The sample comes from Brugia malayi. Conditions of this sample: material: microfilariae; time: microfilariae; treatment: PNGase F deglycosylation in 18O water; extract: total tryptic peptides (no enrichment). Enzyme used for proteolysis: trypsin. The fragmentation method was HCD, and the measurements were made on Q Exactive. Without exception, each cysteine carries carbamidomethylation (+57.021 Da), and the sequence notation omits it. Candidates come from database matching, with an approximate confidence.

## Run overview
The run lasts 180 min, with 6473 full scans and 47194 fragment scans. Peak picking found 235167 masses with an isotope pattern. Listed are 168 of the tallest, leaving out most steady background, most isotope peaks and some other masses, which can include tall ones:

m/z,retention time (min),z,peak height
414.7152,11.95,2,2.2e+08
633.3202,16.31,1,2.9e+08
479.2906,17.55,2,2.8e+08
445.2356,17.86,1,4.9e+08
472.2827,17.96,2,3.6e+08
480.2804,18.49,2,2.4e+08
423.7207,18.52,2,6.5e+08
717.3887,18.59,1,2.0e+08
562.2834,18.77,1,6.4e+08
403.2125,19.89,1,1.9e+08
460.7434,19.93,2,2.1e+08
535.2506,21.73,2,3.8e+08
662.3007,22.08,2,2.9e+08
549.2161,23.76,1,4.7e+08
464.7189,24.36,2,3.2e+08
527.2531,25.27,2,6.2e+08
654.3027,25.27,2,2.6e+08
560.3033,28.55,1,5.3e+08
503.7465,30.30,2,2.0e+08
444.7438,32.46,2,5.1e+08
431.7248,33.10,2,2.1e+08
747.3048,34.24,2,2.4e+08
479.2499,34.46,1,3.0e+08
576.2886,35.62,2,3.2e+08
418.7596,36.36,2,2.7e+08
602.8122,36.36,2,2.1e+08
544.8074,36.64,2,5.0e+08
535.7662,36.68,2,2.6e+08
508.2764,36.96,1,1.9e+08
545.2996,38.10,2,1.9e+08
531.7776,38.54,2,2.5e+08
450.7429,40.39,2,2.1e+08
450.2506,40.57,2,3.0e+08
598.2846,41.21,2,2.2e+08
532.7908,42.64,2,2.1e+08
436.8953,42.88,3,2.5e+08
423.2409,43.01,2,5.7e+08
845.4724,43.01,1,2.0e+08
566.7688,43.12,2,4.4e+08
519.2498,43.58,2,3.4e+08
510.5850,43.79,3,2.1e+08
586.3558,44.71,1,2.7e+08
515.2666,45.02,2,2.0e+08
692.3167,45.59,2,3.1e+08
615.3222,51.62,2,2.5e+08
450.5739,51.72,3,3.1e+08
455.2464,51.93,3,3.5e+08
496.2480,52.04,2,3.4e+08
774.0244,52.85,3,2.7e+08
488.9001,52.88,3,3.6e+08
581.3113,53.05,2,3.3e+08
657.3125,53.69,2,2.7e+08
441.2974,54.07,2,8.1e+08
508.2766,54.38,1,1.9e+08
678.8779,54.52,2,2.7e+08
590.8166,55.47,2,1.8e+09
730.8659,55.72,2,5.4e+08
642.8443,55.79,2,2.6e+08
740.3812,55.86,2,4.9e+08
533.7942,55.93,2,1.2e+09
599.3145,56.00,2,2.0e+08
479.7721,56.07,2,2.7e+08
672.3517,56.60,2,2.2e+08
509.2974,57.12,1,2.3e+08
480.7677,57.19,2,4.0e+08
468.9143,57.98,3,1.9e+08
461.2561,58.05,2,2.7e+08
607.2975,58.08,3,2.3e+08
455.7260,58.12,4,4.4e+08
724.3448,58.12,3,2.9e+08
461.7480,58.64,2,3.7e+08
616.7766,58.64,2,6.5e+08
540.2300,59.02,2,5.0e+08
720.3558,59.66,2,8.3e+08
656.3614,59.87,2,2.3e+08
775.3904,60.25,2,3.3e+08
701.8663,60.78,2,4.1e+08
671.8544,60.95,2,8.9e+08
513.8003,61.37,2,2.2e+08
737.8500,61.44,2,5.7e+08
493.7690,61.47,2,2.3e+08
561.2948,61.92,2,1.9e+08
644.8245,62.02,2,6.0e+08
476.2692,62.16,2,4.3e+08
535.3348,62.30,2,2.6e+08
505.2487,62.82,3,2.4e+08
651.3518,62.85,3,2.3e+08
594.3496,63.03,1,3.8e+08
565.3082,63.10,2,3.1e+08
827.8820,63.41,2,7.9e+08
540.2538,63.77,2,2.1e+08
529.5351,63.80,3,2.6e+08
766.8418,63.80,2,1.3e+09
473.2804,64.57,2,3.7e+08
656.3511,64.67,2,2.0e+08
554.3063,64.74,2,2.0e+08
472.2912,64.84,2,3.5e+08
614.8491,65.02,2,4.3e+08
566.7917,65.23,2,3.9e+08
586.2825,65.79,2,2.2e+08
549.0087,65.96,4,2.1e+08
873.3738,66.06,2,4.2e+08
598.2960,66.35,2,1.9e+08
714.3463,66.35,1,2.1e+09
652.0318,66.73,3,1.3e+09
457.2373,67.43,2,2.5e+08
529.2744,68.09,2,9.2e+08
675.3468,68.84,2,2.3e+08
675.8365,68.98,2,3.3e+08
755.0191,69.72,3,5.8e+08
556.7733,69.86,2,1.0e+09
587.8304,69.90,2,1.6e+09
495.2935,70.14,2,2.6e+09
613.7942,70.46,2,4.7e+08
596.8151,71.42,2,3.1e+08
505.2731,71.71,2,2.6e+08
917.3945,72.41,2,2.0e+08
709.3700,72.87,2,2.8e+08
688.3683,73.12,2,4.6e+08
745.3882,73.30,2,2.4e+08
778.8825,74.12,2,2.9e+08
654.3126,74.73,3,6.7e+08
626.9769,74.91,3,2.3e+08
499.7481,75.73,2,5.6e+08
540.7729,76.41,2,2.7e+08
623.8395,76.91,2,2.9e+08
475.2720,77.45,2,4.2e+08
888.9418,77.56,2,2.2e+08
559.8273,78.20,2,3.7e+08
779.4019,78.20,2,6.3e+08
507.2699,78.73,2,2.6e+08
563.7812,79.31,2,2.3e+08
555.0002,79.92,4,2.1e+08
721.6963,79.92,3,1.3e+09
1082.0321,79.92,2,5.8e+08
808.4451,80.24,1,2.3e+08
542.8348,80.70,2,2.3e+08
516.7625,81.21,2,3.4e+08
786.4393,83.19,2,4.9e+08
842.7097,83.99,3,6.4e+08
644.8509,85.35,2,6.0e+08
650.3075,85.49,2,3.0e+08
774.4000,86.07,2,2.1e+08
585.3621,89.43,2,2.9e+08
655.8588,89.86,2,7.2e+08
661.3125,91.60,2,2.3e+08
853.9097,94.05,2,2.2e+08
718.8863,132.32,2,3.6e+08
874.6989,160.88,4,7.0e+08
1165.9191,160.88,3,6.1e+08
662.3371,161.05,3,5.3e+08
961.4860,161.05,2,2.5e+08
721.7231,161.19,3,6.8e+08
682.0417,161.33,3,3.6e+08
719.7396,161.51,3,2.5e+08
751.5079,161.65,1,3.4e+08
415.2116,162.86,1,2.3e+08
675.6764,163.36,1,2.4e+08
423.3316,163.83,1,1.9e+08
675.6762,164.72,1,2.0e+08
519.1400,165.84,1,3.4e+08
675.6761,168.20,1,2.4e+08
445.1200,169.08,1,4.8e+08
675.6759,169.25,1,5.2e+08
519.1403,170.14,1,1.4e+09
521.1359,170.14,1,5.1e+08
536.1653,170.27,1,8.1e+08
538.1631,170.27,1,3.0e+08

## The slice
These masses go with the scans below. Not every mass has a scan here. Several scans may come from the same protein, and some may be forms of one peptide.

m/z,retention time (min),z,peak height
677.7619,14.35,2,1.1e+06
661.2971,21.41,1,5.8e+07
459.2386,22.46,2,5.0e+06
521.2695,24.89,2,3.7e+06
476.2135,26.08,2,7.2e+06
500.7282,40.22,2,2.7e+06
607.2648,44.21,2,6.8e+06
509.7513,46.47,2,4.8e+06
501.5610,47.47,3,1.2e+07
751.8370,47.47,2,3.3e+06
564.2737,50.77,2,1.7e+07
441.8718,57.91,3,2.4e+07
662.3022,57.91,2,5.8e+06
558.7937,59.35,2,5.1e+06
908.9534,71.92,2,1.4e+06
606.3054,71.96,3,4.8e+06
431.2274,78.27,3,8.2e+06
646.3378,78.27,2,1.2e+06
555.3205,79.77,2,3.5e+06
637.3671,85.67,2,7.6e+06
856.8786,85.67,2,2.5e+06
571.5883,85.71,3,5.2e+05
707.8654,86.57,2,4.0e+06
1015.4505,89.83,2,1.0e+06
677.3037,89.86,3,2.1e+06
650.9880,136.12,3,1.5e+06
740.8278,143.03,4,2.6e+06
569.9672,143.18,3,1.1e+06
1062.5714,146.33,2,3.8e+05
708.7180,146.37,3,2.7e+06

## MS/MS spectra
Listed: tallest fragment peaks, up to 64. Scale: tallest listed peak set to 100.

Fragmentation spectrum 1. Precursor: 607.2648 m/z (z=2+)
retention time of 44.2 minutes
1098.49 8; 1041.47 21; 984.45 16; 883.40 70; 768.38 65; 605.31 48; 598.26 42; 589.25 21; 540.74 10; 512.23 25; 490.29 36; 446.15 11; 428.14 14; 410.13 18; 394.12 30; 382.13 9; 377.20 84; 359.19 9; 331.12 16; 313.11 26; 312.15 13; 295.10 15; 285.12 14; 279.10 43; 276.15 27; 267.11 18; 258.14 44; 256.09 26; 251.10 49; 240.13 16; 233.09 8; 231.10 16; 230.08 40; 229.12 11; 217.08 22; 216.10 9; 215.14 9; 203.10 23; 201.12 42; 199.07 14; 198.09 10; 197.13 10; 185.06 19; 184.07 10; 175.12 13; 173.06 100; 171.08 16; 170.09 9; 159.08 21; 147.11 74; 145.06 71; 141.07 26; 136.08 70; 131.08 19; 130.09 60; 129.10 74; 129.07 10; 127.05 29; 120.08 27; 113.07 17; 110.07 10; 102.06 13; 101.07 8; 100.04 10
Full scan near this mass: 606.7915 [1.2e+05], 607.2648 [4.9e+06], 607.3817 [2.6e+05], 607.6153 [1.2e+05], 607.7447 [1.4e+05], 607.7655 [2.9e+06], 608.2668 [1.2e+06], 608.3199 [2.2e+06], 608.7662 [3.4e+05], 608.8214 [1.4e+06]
Likeliest peptide: N(+0.98)GGTDYDITEK
Match confidence: 99%
From: 60S ribosomal protein L3, putative (bma-rpl-3, A0A158PYZ0)
Assigned peaks: 173.06 b2; 377.20 y3; 129.10 y1-H2O; 147.11 y1; 145.06 a2; 883.40 y7; 136.08 imm(Y); 768.38 y6; 130.09 y1-NH3; 251.10 int(DY-CO); 605.31 y5; 258.14 y2-H2O; 279.10 int(DY); 201.12 int(DI-CO); 598.26 precursor-H2O 2+; 230.08 b3; 490.29 y4; 394.12 int(DYD); 276.15 y2; 141.07 int(GT-H2O); 313.11 b4-H2O; 512.23 y9-H2O 2+; 203.10 int(TE-CO); 217.08 int(TD); 159.08 int(GT); 1041.47 y9; 131.08 int(GT-CO); 984.45 y8; 331.12 b4; 231.10 int(TE); 199.07 int(TD-H2O); 428.14 b5-H2O; 102.06 imm(E); 446.15 b5; 229.12 int(DI); 540.74 y10-H2O 2+; 197.13 int(IT-H2O); 198.09 int(GGT-H2O); 359.19 y3-H2O; 215.14 int(IT); 216.10 int(GGT); 1098.49 y10

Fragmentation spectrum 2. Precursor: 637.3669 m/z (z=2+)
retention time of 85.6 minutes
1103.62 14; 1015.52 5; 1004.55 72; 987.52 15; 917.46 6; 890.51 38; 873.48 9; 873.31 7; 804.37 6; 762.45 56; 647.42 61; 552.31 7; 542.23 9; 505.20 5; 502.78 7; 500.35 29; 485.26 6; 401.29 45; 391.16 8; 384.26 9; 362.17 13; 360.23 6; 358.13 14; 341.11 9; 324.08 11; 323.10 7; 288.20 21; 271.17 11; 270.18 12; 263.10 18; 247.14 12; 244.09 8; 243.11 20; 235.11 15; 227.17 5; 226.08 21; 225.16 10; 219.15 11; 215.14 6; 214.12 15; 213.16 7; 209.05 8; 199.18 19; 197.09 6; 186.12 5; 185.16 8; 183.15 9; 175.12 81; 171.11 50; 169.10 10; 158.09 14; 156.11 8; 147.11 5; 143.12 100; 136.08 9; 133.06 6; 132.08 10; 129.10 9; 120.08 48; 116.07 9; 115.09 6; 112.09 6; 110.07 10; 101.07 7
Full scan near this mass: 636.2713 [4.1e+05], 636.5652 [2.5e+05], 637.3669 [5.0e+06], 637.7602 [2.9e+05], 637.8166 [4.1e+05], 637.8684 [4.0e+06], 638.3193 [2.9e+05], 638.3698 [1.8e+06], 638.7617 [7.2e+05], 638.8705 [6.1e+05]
Likeliest peptide: GLVNQDFVLIR
Match confidence: 99%
From: 60S ribosomal protein L3, putative (bma-rpl-3, A0A158PYZ0)
Assigned peaks: 143.12 a2; 175.12 y1; 1004.55 y8; 647.42 y5; 762.45 y6; 171.11 b2; 120.08 imm(F); 401.29 y3; 890.51 y7; 500.35 y4; 288.20 y2; 243.11 int(NQ); 199.18 int(LI-CO); 263.10 int(DF); 987.52 y8-NH3; 214.12 int(VN); 235.11 int(DF-CO); 358.13 int(NQD); 158.09 y1-NH3; 1103.62 y9; 362.17 int(DFV); 270.18 b3; 247.14 int(FV); 219.15 int(FV-CO); 271.17 y2-NH3; 873.48 y7-NH3; 384.26 y3-NH3; 185.16 int(LV-CO); 244.09 int(QD); 391.16 int(QDF); 101.07 imm(Q); 552.31 y9 2+; 502.78 y8 2+; 213.16 int(LV); 112.09 imm(R-NH3); 360.23 int(FVL); 505.20 int(NQDF); 227.17 int(LI); 186.12 int(VN-CO)

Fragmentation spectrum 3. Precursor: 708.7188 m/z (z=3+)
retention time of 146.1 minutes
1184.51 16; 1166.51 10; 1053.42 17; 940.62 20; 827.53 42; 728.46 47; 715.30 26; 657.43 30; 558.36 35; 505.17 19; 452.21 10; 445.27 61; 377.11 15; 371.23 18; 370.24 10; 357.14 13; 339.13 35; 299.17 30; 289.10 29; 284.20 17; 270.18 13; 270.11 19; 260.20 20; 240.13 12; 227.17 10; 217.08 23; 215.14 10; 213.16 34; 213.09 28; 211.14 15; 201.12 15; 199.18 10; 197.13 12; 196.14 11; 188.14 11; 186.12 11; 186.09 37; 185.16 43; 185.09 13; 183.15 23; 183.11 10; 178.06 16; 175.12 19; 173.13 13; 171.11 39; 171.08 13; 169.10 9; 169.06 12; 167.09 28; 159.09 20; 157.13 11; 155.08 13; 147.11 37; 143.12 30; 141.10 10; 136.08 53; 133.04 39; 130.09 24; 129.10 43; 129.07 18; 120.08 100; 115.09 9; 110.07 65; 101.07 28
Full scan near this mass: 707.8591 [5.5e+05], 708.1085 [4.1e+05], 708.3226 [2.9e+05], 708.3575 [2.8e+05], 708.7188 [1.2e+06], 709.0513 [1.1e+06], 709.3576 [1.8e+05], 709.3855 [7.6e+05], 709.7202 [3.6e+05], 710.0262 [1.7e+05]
Likeliest peptide: TDCQPLPDGSILVAVIGQLK
Match confidence: 99%
From: NTF2-related export protein (bma-ran-4, A0A0J9XUC7)
Assigned peaks: 445.27 y4; 728.46 y7; 129.10 y1-H2O; 827.53 y8; 133.04 imm(C(cam)); 147.11 y1; 558.36 y5; 657.43 y6; 299.17 int(IGQ); 101.07 imm(Q); 715.30 b6; 130.09 y1-NH3; 217.08 b2; 940.62 y9; 260.20 y2; 270.11 int(PDG); 505.17 b4; 371.23 y3-NH3; 284.20 int(LVA); 1053.42 b10-H2O; 1184.51 b11; 377.11 b3; 270.18 int(VAV); 357.14 int(PDGS); 370.24 y3-H2O; 1166.51 b11-H2O

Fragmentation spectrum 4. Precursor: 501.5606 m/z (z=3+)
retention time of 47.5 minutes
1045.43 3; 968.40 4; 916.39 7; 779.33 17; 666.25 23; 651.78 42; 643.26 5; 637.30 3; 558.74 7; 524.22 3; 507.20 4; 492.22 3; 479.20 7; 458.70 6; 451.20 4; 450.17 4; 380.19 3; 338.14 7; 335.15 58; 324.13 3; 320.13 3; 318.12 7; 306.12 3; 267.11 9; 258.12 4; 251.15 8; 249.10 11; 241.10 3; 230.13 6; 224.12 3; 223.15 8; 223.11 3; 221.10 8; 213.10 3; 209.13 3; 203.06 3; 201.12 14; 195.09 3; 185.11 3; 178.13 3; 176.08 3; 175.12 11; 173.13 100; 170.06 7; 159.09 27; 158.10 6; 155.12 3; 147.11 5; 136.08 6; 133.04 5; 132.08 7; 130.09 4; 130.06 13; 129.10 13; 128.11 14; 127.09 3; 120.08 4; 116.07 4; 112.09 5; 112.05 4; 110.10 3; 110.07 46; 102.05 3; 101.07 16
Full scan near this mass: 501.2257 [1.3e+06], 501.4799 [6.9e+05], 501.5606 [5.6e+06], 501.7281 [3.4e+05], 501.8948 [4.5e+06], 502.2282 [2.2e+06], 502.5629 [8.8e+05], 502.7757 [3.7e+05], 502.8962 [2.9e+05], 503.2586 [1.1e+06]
Likeliest peptide: TVWAEHLSEDCR
Match confidence: 99%
From: 60S ribosomal protein L3, putative (bma-rpl-3, A0A158PYZ0)
Assigned peaks: 173.13 a2; 335.15 y2; 110.07 imm(H); 651.78 y10 2+; 159.09 imm(W); 666.25 y5; 779.33 y6; 201.12 b2; 249.10 int(EH-H2O); 175.12 y1; 267.11 int(EH); 251.15 int(HL); 223.15 int(HL-CO); 338.14 int(AEH); 558.74 y9 2+; 916.39 y7; 318.12 y2-NH3; 458.70 y7 2+; 230.13 int(WA-CO); 133.04 imm(C(cam)); 112.09 imm(R-NH3); 643.26 y10-NH3 2+; 258.12 int(WA); 450.17 y3; 320.13 int(AEH-H2O); 524.22 int(WAEH); 1045.43 y8; 102.05 imm(E); 380.19 int(EHL)

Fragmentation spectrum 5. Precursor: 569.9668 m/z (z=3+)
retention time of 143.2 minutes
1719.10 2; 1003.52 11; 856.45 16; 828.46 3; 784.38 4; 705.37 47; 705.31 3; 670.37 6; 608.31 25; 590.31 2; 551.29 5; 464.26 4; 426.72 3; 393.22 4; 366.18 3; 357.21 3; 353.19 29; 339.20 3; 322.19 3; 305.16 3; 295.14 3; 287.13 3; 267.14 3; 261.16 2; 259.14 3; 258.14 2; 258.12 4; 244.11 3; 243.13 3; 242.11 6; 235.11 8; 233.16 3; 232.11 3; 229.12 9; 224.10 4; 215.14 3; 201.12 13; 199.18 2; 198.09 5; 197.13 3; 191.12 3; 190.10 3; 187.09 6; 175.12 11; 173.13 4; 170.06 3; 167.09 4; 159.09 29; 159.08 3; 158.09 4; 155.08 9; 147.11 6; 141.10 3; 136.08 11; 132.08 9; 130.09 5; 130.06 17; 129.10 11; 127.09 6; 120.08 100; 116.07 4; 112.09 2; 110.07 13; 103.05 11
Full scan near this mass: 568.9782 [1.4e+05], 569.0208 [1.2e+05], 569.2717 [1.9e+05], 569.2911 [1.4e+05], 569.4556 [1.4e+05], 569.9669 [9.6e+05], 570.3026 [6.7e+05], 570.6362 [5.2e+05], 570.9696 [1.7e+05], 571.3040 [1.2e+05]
Likeliest peptide: KLDLEAWFPGSAAFR
Match confidence: 99%
From: serine--tRNA ligase (bma-sars-1, A0A0K0J7L3)
Assigned peaks: 120.08 imm(F); 705.37 y7; 159.09 imm(W); 353.19 y7 2+; 608.31 y6; 856.45 b7; 201.12 int(LD-CO); 1003.52 b8; 175.12 y1; 229.12 int(LD); 155.08 int(PG); 670.37 b6; 242.11 int(PGS); 127.09 int(PG-CO); 551.29 y5; 464.26 y4; 158.09 y1-NH3; 393.22 y3; 224.10 int(PGS-H2O); 258.12 int(AW); 426.72 y8 2+; 305.16 y2-NH3; 322.19 y2; 243.13 int(LE); 339.20 b3-H2O; 215.14 int(LE-CO); 828.46 a7; 267.14 y5-H2O 2+; 159.08 int(SA); 287.13 int(GSAA); 357.21 b3; 112.09 imm(R-NH3); 590.31 y6-H2O

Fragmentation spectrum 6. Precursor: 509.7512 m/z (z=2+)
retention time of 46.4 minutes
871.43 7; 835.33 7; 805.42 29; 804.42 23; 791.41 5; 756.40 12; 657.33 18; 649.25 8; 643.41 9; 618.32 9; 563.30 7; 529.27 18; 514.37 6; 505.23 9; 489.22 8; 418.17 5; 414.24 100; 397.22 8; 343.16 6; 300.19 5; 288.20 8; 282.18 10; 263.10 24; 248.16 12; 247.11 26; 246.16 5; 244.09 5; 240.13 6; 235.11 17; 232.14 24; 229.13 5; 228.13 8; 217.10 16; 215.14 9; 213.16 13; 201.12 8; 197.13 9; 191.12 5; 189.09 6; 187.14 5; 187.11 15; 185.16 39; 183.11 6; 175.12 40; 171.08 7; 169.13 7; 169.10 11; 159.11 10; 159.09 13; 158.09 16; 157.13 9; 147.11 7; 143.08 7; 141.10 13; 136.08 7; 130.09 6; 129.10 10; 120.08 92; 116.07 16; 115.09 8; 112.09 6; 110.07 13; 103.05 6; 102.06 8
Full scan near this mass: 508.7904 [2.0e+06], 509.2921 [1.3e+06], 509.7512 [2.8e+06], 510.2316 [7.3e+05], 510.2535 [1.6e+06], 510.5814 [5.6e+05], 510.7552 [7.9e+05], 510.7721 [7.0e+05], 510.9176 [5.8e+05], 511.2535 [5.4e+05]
Likeliest peptide: FDVQDPAAR
Match confidence: 99%
From: NTF2-related export protein (bma-ran-4, A0A0J9XUC7)
Assigned peaks: 414.24 y4; 120.08 imm(F); 175.12 y1; 263.10 b2; 657.33 y6; 529.27 y5; 235.11 a2; 158.09 y1-NH3; 141.10 int(PA-CO); 756.40 y7; 169.10 int(PA); 115.09 int(AA-CO); 228.13 int(VQ); 397.22 y4-NH3; 143.08 int(AA); 871.43 y8; 240.13 int(PAA); 112.09 imm(R-NH3); 343.16 int(DVQ); 229.13 y2-NH3; 246.16 y2; 244.09 int(QD)
Further peaks fit a co-eluting peptide: VISVITGDGR, charge 2, m/z 508.79; its peaks: 213.16 b2; 232.14 y2; 300.19 b3; 505.23 y5; 618.32 y6; 804.42 y8

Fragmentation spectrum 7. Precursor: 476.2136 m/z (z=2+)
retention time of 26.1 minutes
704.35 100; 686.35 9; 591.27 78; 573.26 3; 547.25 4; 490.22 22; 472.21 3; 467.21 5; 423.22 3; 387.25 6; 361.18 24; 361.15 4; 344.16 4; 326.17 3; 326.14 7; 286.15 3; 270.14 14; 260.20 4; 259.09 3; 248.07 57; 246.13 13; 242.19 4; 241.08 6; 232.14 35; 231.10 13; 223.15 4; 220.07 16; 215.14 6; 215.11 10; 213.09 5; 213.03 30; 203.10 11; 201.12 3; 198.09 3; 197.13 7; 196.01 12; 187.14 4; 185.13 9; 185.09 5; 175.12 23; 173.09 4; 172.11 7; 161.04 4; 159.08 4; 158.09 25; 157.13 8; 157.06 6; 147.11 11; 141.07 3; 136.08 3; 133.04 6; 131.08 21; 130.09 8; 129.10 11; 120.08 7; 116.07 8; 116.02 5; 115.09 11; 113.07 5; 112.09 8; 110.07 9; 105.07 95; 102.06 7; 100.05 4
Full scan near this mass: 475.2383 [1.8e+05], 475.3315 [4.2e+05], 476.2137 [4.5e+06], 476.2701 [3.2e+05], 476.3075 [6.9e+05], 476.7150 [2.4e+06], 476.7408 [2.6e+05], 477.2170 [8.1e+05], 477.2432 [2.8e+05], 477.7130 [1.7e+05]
Likeliest peptide: SCLTEEGR
Match confidence: 99%
From: 60S ribosomal protein L3, putative (bma-rpl-3, A0A158PYZ0)
Assigned peaks: 704.35 y6; 591.27 y5; 248.07 b2; 232.14 y2; 158.09 y1-NH3; 361.18 y3; 175.12 y1; 490.22 y4; 220.07 a2; 231.10 int(TE); 203.10 int(TE-CO); 215.11 y2-NH3; 686.35 y6-H2O; 112.09 imm(R-NH3); 197.13 int(LT-H2O); 102.06 imm(E); 133.04 imm(C(cam)); 215.14 int(LT); 241.08 int(EE-H2O); 467.21 precursor-H2O 2+; 213.09 int(TE-H2O); 344.16 y3-NH3; 361.15 b3; 187.14 int(LT-CO); 259.09 int(EE); 472.21 y4-H2O; 573.26 y5-H2O

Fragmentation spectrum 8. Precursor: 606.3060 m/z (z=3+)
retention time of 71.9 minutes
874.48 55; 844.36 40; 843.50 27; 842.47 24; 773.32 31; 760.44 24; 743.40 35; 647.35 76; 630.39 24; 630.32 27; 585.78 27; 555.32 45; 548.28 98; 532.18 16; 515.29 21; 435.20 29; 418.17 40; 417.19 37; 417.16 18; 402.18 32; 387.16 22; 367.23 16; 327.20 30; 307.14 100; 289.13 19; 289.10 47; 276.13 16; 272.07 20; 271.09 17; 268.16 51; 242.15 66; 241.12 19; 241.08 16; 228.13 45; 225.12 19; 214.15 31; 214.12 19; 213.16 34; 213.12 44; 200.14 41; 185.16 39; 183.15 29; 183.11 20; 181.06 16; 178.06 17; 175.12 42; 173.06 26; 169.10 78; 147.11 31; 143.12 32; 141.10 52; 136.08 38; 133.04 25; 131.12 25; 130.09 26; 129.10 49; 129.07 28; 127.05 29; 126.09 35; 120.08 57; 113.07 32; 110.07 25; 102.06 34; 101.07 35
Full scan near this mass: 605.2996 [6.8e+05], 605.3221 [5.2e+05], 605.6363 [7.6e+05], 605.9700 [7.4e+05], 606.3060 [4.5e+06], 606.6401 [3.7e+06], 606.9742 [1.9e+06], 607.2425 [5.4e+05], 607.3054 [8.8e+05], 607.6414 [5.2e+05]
Likeliest peptide: LQCQQDAVNLVLQCK
Match confidence: 99%
From: 26S proteasome non-ATPase regulatory subunit 4 (bma-rpn-10, A0A0K0J2P8)
Assigned peaks: 307.14 y2; 548.28 y4; 647.35 y5; 242.15 b2; 874.48 y7; 129.10 y1-H2O; 844.36 b7; 418.17 y3-NH3; 417.19 y3-H2O; 101.07 imm(Q); 402.18 b3; 147.11 y1; 773.32 b6; 214.15 a2; 327.20 int(VNL); 435.20 y3; 130.09 y1-NH3; 133.04 imm(C(cam)); 760.44 y6; 225.12 b2-NH3; 289.13 y2-H2O; 417.16 int(QCQ); 532.18 int(CQQD)

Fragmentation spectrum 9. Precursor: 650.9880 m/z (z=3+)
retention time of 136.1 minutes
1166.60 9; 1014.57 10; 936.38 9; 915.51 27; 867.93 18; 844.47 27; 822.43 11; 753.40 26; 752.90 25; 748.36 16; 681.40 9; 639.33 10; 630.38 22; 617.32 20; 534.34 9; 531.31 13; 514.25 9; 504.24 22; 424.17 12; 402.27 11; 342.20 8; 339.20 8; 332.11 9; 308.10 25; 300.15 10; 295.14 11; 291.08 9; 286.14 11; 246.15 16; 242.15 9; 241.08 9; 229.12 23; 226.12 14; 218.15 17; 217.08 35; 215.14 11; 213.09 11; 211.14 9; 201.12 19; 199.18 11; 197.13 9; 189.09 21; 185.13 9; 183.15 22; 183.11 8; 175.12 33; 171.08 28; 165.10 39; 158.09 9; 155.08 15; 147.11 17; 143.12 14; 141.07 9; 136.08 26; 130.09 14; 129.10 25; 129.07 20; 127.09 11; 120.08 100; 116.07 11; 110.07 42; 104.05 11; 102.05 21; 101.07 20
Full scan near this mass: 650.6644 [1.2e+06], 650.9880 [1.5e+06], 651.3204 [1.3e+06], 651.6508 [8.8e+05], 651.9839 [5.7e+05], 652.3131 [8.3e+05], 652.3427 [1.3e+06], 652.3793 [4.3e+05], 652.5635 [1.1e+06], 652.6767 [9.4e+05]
Likeliest peptide: FCPGASSASAVADVVEALAK at M+1
Match confidence: 90%
From: Cathepsin L-like cysteine proteinase (CPL-6, Q6E7B6)
Assigned peaks: 120.08 imm(F); 844.47 y8; 915.51 y9; 129.10 y1-H2O; 308.10 b2; 630.38 y6; 102.05 imm(E); 201.12 y2-NH3; 218.15 y2; 147.11 y1; 130.09 y1-NH3; 226.12 int(PGA); 531.31 y5; 402.27 y4; 286.14 int(VAD); 1014.57 y10; 300.15 int(VEA); 936.38 b10; 242.15 int(AVA)

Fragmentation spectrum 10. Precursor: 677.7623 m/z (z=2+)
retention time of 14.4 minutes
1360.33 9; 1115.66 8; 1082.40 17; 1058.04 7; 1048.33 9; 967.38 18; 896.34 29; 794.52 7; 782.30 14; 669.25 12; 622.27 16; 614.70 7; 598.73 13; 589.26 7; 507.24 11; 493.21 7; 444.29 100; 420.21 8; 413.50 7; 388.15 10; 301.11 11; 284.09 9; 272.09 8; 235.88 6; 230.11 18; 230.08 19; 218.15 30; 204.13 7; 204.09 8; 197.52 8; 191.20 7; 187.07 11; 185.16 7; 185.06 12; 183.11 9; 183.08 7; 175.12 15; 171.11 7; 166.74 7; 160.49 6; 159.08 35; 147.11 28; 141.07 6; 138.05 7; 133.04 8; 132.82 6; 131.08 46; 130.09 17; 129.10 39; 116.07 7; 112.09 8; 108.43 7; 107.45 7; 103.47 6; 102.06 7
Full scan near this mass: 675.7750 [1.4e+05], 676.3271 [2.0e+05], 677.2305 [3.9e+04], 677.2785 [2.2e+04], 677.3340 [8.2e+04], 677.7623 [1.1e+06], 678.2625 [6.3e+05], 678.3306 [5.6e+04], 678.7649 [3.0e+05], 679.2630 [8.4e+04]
Likeliest peptide: no peptide assigned

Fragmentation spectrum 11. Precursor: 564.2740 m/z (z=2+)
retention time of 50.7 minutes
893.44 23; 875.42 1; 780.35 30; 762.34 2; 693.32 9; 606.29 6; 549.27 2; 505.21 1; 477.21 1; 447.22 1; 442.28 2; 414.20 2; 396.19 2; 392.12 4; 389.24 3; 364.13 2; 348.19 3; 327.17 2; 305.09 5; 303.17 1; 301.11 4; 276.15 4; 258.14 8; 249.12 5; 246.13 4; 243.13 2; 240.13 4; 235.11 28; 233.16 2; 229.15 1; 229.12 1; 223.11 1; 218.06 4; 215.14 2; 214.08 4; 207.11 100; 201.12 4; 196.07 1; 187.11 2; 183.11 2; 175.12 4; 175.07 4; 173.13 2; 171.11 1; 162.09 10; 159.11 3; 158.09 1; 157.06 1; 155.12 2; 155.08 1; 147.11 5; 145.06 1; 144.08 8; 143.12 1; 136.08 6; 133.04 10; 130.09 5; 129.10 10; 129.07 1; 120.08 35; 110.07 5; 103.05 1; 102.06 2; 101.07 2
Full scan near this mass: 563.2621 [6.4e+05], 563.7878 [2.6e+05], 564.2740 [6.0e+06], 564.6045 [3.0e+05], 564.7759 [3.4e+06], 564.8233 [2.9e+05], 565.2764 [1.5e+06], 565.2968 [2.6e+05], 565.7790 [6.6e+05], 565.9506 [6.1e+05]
Likeliest peptide: SFLSSGCIEK
Match confidence: 99%
From: BMA-PCP-5 (bma-pcp-5, A0A0K0JST5)
Assigned peaks: 207.11 a2; 120.08 imm(F); 780.35 y7; 235.11 b2; 893.44 y8; 133.04 imm(C(cam)); 129.10 y1-H2O; 693.32 y6; 258.14 y2-H2O; 606.29 y5; 147.11 y1; 305.09 int(SGC); 130.09 y1-NH3; 276.15 y2; 218.06 int(GC); 201.12 int(LS); 392.12 int(SSGC); 175.07 int(SS); 348.19 b3; 389.24 y3; 183.11 int(LS-H2O); 173.13 int(LS-CO); 243.13 int(IE); 215.14 int(IE-CO); 102.06 imm(E); 762.34 y7-H2O; 549.27 y4; 875.42 y8-H2O; 145.06 int(SG); 447.22 y8 2+; 157.06 int(SS-H2O)

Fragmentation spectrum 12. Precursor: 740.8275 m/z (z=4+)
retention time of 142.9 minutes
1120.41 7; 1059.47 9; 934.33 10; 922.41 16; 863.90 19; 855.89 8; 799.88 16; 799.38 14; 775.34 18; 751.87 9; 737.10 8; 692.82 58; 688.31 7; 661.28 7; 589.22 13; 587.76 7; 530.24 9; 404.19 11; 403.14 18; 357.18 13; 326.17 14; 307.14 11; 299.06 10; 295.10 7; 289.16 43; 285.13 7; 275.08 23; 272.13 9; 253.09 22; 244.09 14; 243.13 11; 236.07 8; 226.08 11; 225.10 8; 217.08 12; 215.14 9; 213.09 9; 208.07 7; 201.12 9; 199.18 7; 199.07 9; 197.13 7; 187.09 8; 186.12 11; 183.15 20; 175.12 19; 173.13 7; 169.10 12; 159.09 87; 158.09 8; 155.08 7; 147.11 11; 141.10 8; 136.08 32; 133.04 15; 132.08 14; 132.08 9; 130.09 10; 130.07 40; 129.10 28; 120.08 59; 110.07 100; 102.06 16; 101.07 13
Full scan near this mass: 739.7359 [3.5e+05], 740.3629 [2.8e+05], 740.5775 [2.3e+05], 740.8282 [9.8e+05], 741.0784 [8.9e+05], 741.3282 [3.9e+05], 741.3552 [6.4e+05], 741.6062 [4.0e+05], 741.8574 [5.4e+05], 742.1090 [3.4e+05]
Likeliest peptide: NCQWSEEWLENVPIDHFSFHDNR at M+1
Match confidence: 99%
From: BMA-PCP-5 (bma-pcp-5, A0A0K0JST5)
Assigned peaks: 110.07 imm(H); 159.09 imm(W); 120.08 imm(F); 692.82 y11 2+; 289.16 y2; 275.08 b2; 253.09 int(DH); 863.90 y14 2+; 175.12 y1; 775.34 y6; 403.14 b3; 102.06 imm(E); 799.88 y13 2+ M+1; 922.41 y7; 133.04 imm(C(cam)); 244.09 int(EN); 799.38 y13 2+; 326.17 int(PID); 101.07 imm(Q); 589.22 b4; 357.18 int(LEN); 217.08 int(SE); 243.13 int(LE); 226.08 int(EN-H2O); 934.33 b7; 1059.47 y8; 215.14 int(LE-CO); 272.13 y2-NH3; 530.24 y8 2+; 199.07 int(SE-H2O); 225.10 int(DH-CO); 158.09 y1-NH3; 688.31 y5; 1120.41 b8; 285.13 int(HF); 197.13 int(VP); 587.76 y9 2+

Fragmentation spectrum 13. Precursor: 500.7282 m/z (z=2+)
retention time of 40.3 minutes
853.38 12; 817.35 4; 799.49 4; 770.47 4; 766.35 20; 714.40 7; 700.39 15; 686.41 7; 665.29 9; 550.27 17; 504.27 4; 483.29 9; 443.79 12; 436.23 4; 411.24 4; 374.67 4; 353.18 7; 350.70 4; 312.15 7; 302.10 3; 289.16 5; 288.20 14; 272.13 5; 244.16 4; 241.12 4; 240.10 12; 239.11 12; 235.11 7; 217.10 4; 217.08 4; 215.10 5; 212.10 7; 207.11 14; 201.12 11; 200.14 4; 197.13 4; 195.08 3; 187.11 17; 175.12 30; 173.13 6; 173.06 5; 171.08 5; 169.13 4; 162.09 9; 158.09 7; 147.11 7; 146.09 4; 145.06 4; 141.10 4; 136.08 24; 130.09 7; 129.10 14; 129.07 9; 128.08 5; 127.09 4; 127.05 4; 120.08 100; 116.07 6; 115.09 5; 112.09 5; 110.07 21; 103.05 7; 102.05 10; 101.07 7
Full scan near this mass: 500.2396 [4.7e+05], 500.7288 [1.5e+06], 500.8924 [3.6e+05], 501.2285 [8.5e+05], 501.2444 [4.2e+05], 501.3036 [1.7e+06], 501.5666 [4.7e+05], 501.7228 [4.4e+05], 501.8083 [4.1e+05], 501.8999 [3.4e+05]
Likeliest peptide: FSTDNFNR
Match confidence: 99%
From: serine--tRNA ligase (bma-sars-1, A0A0K0J7L3)
Assigned peaks: 120.08 imm(F); 175.12 y1; 766.35 y6; 550.27 y4; 207.11 a2; 853.38 y7; 665.29 y5; 235.11 b2; 158.09 y1-NH3; 289.16 y2; 272.13 y2-NH3; 112.09 imm(R-NH3); 436.23 y3; 217.10 b2-H2O; 374.67 y6-H2O 2+

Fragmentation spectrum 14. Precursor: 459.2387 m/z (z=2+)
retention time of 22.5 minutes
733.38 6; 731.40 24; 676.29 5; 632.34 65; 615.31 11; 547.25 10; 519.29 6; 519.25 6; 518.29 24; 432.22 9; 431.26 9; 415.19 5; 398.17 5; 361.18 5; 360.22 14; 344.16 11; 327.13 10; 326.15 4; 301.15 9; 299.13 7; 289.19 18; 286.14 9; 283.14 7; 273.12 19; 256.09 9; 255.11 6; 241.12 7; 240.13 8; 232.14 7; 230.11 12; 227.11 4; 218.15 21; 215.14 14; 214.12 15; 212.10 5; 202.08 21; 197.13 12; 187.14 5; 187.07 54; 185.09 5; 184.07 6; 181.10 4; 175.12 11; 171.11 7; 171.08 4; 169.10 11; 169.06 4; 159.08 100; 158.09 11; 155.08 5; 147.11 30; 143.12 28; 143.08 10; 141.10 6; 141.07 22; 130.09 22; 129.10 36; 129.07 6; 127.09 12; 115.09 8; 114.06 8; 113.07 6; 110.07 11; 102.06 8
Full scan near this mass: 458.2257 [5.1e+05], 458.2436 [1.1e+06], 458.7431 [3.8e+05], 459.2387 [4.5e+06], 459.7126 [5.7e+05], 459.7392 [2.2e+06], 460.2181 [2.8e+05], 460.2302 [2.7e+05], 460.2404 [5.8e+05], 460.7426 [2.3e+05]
Likeliest peptide: DAVNSAAAAK
Match confidence: 99%
From: 26S proteasome non-ATPase regulatory subunit 4 (bma-rpn-10, A0A0K0J2P8)
Assigned peaks: 159.08 a2; 632.34 y7; 187.07 b2; 129.10 y1-H2O; 147.11 y1; 143.12 int(AV-CO); 518.29 y6; 731.40 y8; 130.09 y1-NH3; 218.15 y2; 202.08 int(NS); 273.12 int(NSA); 289.19 y3; 214.12 int(VN); 360.22 y4; 230.11 int(SAA); 615.31 y7-NH3; 344.16 int(NSAA); 143.08 int(AA); 286.14 b3; 301.15 int(VNS); 431.26 y5; 115.09 int(AA-CO); 171.11 int(AV); 283.14 int(VNS-H2O); 255.11 int(NSA-H2O); 184.07 int(NS-H2O); 212.10 int(SAA-H2O); 169.06 b2-H2O

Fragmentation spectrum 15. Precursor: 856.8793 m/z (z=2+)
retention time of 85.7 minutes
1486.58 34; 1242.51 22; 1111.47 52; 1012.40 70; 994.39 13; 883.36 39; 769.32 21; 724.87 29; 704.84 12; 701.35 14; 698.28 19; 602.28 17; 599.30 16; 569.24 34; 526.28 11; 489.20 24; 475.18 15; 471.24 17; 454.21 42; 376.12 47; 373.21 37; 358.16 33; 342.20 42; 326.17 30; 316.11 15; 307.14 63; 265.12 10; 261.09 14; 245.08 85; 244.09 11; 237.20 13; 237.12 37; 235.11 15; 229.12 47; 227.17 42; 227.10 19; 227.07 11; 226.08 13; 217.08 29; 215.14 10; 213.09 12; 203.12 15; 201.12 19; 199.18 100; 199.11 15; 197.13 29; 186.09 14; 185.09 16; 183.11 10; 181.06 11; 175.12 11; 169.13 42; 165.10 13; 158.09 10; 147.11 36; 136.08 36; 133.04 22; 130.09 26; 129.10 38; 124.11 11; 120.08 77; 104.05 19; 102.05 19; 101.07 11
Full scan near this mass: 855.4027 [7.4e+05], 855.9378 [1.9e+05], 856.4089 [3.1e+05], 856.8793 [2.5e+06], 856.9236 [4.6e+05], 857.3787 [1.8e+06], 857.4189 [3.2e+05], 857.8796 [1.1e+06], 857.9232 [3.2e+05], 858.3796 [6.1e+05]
Likeliest peptide: ILDEMVENAEDFCK
Match confidence: 99%
From: serine--tRNA ligase (bma-sars-1, A0A0K0J7L3)
Assigned peaks: 199.18 a2; 245.08 int(DE); 120.08 imm(F); 1012.40 y8; 307.14 y2; 1111.47 y9; 229.12 int(LD); 376.12 int(DEM); 454.21 y3; 227.17 b2; 342.20 b3; 883.36 y7; 129.10 y1-H2O; 147.11 y1; 1486.58 y12; 569.24 y4; 358.16 int(LDE); 217.08 int(DE-CO); 130.09 y1-NH3; 489.20 int(LDEM); 1242.51 y10; 133.04 imm(C(cam)); 769.32 y6; 201.12 int(LD-CO); 102.05 imm(E); 104.05 imm(M); 698.28 y5; 471.24 b4; 602.28 b5; 316.11 int(AED); 475.18 int(DEMV); 261.09 int(EM); 701.35 b6; 186.09 int(NA); 994.39 y8-H2O; 226.08 int(EN-H2O); 227.07 int(DE-H2O); 244.09 int(EN); 158.09 int(NA-CO)

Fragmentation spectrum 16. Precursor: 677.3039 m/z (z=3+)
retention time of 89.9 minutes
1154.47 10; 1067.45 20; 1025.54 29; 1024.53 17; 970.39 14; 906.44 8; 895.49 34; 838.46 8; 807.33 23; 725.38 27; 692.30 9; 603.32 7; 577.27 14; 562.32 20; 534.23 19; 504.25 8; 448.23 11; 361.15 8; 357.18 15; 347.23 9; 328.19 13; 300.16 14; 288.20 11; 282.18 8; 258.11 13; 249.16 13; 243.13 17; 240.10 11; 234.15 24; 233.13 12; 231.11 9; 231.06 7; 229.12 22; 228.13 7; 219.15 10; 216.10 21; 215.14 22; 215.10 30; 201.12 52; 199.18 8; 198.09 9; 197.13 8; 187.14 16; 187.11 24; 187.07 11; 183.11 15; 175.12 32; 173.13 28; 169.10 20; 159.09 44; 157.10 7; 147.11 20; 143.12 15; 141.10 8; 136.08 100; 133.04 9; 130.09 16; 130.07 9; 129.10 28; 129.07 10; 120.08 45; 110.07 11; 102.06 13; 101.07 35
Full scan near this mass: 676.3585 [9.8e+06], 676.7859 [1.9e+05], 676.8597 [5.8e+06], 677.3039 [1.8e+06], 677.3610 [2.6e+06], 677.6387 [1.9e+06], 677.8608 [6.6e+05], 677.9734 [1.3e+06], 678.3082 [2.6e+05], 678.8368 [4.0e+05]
Likeliest peptide: VEQFVICSPYDDESWR
Match confidence: 99%
From: serine--tRNA ligase (bma-sars-1, A0A0K0J7L3)
Assigned peaks: 136.08 imm(Y); 201.12 a2; 120.08 imm(F); 159.09 imm(W); 101.07 imm(Q); 175.12 y1; 807.33 y6; 229.12 b2; 1067.45 y8; 534.23 y8 2+; 357.18 b3; 970.39 y7; 577.27 y4; 102.06 imm(E); 448.23 y3; 1154.47 y9; 133.04 imm(C(cam)); 692.30 y5; 504.25 b4; 361.15 int(ICS); 603.32 b5

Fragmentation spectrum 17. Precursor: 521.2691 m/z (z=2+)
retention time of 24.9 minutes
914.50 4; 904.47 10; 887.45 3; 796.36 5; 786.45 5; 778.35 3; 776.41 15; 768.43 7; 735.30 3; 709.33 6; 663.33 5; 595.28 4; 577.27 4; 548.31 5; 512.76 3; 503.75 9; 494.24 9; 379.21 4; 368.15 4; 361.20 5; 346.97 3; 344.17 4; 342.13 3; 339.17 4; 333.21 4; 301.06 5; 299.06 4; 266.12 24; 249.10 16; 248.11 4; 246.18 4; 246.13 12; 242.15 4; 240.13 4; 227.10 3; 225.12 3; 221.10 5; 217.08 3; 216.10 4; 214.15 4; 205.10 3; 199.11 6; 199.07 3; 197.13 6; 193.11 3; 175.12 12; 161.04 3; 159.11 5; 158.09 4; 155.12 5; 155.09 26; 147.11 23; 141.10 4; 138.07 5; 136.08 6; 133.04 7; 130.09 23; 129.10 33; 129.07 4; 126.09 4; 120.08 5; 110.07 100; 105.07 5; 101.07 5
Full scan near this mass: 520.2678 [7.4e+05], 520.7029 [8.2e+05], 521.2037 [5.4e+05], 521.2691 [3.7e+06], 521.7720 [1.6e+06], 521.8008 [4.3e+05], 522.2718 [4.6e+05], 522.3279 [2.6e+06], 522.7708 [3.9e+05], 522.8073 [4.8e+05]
Likeliest peptide: HQLDTNSVK
Match confidence: 99%
From: BMA-PCP-5 (bma-pcp-5, A0A0K0JST5)
Assigned peaks: 110.07 imm(H); 129.10 y1-H2O; 266.12 b2; 130.09 y1-NH3; 147.11 y1; 249.10 b2-NH3; 776.41 y7; 904.47 y8; 494.24 b4; 709.33 b6; 361.20 b3-H2O; 548.31 y5; 796.36 b7; 101.07 imm(Q); 663.33 y6; 248.11 b2-H2O; 379.21 b3; 595.28 b5; 214.15 int(QL-CO); 333.21 y3; 242.15 int(QL); 216.10 int(TN); 246.18 y2; 577.27 b5-H2O; 199.07 int(DT-H2O); 778.35 b7-H2O; 217.08 int(DT); 887.45 y8-NH3; 512.76 precursor-NH3 2+

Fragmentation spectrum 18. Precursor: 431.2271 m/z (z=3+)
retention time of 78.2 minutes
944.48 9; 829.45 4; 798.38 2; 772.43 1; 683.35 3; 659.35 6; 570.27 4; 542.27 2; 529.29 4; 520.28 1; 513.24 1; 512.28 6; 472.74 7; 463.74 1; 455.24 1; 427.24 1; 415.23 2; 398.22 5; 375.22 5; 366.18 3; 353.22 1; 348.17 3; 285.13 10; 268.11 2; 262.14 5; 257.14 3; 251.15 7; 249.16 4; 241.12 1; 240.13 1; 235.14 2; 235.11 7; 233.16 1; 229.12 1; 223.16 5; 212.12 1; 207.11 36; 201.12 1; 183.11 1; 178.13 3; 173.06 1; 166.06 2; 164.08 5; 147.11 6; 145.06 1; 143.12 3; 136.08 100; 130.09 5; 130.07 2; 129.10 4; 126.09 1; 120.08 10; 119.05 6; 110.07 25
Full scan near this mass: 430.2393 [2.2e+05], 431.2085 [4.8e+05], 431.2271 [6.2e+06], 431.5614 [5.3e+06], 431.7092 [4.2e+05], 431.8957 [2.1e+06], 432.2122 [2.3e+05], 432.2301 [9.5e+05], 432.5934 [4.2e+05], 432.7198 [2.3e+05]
Likeliest peptide: AYLN(+0.98)GLFHLDK
Match confidence: 99%
From: BMA-PCP-5 (bma-pcp-5, A0A0K0JST5)
Assigned peaks: 136.08 imm(Y); 207.11 a2; 110.07 imm(H); 120.08 imm(F); 285.13 int(FH); 944.48 y8; 251.15 int(HL); 472.74 y8 2+; 235.11 b2; 512.28 y4; 659.35 y5; 147.11 y1; 398.22 int(LFH); 130.09 y1-NH3; 375.22 y3; 223.16 int(HL-CO); 262.14 y2; 529.29 y9 2+; 129.10 y1-H2O; 829.45 y7; 366.18 int(HLD); 257.14 int(FH-CO); 415.23 y7 2+; 145.06 int(N(+0.98)G-CO); 513.24 int(FHLD); 229.12 int(LN(+0.98)); 520.28 y9-H2O 2+; 463.74 y8-H2O 2+; 772.43 y6; 455.24 int(GLFH); 173.06 int(N(+0.98)G); 201.12 int(LN(+0.98)-CO)

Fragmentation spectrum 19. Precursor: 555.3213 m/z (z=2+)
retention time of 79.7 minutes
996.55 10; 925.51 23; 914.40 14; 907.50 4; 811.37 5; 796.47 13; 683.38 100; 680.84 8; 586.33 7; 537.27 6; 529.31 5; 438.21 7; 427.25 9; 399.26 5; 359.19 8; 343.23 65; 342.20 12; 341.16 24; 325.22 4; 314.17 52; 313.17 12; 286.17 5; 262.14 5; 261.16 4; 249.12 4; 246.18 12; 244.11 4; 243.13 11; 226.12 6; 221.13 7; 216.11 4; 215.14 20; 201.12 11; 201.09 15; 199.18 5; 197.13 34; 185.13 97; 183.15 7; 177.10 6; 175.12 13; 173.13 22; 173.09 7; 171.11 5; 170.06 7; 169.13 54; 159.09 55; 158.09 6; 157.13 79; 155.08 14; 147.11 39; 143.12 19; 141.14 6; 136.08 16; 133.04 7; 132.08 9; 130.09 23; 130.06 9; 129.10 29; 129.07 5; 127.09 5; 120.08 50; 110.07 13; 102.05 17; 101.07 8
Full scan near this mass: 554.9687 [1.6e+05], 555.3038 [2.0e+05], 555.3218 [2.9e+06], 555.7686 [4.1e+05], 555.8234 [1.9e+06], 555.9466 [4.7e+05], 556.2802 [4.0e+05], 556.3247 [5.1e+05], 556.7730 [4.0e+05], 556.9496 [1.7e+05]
Likeliest peptide: LAELPGWPVK
Match confidence: 99%
From: BMA-PCP-5 (bma-pcp-5, A0A0K0JST5)
Assigned peaks: 683.38 y6; 185.13 b2; 157.13 a2; 343.23 y3; 159.09 imm(W); 169.13 int(PV-CO); 314.17 b3; 147.11 y1; 197.13 int(PV); 129.10 y1-H2O; 341.16 int(PGW); 925.51 y8; 130.09 y1-NH3; 215.14 int(EL-CO); 102.05 imm(E); 201.09 int(AE); 155.08 int(PG); 796.47 y7; 342.20 y6 2+; 246.18 y2; 243.13 int(EL); 996.55 y9; 427.25 b4; 438.21 int(PGWP); 173.09 int(AE-CO); 586.33 y5; 529.31 y4; 399.26 a4; 127.09 int(PG-CO); 286.17 a3; 244.11 int(GW); 325.22 y3-H2O; 907.50 y8-H2O; 216.11 int(GW-CO)

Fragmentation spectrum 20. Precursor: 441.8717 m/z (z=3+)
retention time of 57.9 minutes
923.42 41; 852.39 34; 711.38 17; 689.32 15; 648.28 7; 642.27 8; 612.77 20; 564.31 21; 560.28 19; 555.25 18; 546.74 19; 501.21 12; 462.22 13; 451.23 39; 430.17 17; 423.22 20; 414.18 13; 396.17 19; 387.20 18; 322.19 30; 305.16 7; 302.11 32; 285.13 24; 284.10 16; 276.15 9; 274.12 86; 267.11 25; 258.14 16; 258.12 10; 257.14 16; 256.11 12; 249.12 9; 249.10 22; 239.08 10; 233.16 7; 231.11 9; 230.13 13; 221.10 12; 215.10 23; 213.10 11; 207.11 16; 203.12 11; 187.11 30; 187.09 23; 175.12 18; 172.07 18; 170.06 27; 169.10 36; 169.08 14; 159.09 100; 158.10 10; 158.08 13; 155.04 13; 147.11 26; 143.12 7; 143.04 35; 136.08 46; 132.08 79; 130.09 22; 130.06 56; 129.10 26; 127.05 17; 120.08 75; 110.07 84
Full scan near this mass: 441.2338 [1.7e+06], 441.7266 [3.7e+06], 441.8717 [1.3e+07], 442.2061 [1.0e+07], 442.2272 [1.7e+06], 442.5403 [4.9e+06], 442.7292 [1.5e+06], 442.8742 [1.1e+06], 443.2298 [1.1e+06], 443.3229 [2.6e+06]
Likeliest peptide: VDWAYEHFEK
Match confidence: 99%
From: 60S ribosomal protein L3, putative (bma-rpl-3, A0A158PYZ0)
Assigned peaks: 159.09 imm(W); 274.12 int(DW-CO); 110.07 imm(H); 120.08 imm(F); 136.08 imm(Y); 923.42 y7; 852.39 y6; 302.11 int(DW); 187.11 a2; 147.11 y1; 129.10 y1-H2O; 267.11 int(EH); 285.13 int(HF); 215.10 b2; 130.09 y1-NH3; 249.10 int(EH-H2O); 423.22 y3; 612.77 y9 2+; 560.28 y4; 546.74 y8-NH3 2+; 396.17 int(EHF-H2O); 555.25 y8 2+; 430.17 int(YEH); 258.14 y2-H2O; 257.14 int(HF-CO); 689.32 y5; 414.18 int(EHF); 462.22 y7 2+; 230.13 int(WA-CO); 501.21 int(AYEH); 258.12 int(WA); 276.15 y2

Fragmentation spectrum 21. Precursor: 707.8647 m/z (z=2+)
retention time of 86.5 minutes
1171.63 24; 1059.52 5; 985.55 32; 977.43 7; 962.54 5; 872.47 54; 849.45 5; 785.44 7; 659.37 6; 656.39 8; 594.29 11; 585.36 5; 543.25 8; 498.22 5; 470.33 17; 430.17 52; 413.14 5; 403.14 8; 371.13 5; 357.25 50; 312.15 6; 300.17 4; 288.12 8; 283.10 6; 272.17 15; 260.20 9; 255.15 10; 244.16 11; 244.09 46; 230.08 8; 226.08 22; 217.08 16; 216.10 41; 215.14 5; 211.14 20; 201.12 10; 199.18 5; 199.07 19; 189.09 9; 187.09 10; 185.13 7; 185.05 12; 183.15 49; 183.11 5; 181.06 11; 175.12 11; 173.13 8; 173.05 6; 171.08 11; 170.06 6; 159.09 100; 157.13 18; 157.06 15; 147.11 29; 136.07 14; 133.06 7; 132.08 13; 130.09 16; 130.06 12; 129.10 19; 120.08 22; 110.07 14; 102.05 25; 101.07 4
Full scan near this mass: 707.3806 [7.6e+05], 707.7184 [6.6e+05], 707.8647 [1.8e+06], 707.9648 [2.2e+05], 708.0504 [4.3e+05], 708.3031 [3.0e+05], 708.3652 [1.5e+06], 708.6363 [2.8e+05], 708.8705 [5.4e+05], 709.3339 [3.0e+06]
Likeliest peptide: NEWISEADLPIK
Match confidence: 99%
From: serine--tRNA ligase (bma-sars-1, A0A0K0J7L3)
Assigned peaks: 159.09 imm(W); 872.47 y8; 430.17 b3; 357.25 y3; 183.15 int(LP-CO); 244.09 b2; 216.10 a2; 985.55 y9; 147.11 y1; 102.05 imm(E); 1171.63 y10; 226.08 b2-H2O; 211.14 int(LP); 199.07 int(SE-H2O); 129.10 y1-H2O; 470.33 y4; 130.09 y1-NH3; 217.08 int(SE); 272.17 int(WI-CO); 201.12 int(IS); 189.09 int(SE-CO); 260.20 y2; 656.39 y6; 173.13 int(IS-CO); 403.14 int(SEAD); 288.12 int(SEA); 543.25 b4; 785.44 y7; 183.11 int(IS-H2O); 585.36 y5; 413.14 b3-NH3; 300.17 int(WI)

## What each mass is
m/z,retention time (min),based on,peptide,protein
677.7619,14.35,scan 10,unknown,-
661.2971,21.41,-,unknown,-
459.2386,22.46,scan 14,DAVNSAAAAK,bma-rpn-10
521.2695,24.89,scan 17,HQLDTNSVK,bma-pcp-5
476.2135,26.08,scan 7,SCLTEEGR,bma-rpl-3
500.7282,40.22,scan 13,FSTDNFNR,bma-sars-1
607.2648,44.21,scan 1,N(+0.98)GGTDYDITEK,bma-rpl-3
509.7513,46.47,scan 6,FDVQDPAAR,bma-ran-4
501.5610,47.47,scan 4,TVWAEHLSEDCR,bma-rpl-3
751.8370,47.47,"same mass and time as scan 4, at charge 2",TVWAEHLSEDCR,bma-rpl-3
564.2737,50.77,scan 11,SFLSSGCIEK,bma-pcp-5
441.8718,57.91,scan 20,VDWAYEHFEK,bma-rpl-3
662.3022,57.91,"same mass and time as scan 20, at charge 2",VDWAYEHFEK,bma-rpl-3
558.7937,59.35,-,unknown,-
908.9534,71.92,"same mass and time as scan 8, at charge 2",LQCQQDAVNLVLQCK,bma-rpn-10
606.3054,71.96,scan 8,LQCQQDAVNLVLQCK,bma-rpn-10
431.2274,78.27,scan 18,AYLN(+0.98)GLFHLDK,bma-pcp-5
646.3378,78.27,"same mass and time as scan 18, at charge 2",AYLN(+0.98)GLFHLDK,bma-pcp-5
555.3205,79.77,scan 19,LAELPGWPVK,bma-pcp-5
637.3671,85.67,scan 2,GLVNQDFVLIR,bma-rpl-3
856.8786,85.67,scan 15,ILDEMVENAEDFCK,bma-sars-1
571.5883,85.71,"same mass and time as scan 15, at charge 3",ILDEMVENAEDFCK,bma-sars-1
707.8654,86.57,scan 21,NEWISEADLPIK,bma-sars-1
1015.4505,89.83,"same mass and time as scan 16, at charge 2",VEQFVICSPYDDESWR,bma-sars-1
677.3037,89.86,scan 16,VEQFVICSPYDDESWR,bma-sars-1
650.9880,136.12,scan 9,FCPGASSASAVADVVEALAK at M+1,CPL-6
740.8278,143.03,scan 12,NCQWSEEWLENVPIDHFSFHDNR at M+1,bma-pcp-5
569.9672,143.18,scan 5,KLDLEAWFPGSAAFR,bma-sars-1
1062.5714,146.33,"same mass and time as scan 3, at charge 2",TDCQPLPDGSILVAVIGQLK,bma-ran-4
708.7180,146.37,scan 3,TDCQPLPDGSILVAVIGQLK,bma-ran-4

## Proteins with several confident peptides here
- Scans 1, 2, 4, 7 and 20: 5 peptides of 60S ribosomal protein L3, putative (bma-rpl-3, A0A158PYZ0). These scans cover residues 138-149, 228-237, 324-331, 333-343 and 355-365 of its 430 residues.
- Scans 3 and 6: 2 peptides of NTF2-related export protein (bma-ran-4, A0A0J9XUC7). These scans cover residues 22-30 and 77-96 of its 132 residues.
- Scans 5, 13, 15, 16 and 21: 5 peptides of serine--tRNA ligase (bma-sars-1, A0A0K0J7L3). These scans cover residues 48-55, 282-293, 324-353 and 376-390 of its 484 residues.
- Scans 8 and 14: 2 peptides of 26S proteasome non-ATPase regulatory subunit 4 (bma-rpn-10, A0A0K0J2P8). These scans cover residues 26-40 and 379-388 of its 400 residues.
- Scans 11, 12, 17, 18 and 19: 5 peptides of BMA-PCP-5 (bma-pcp-5, A0A0K0JST5). These scans cover residues 40-62, 224-233, 253-263, 299-308 and 480-488 of its 514 residues.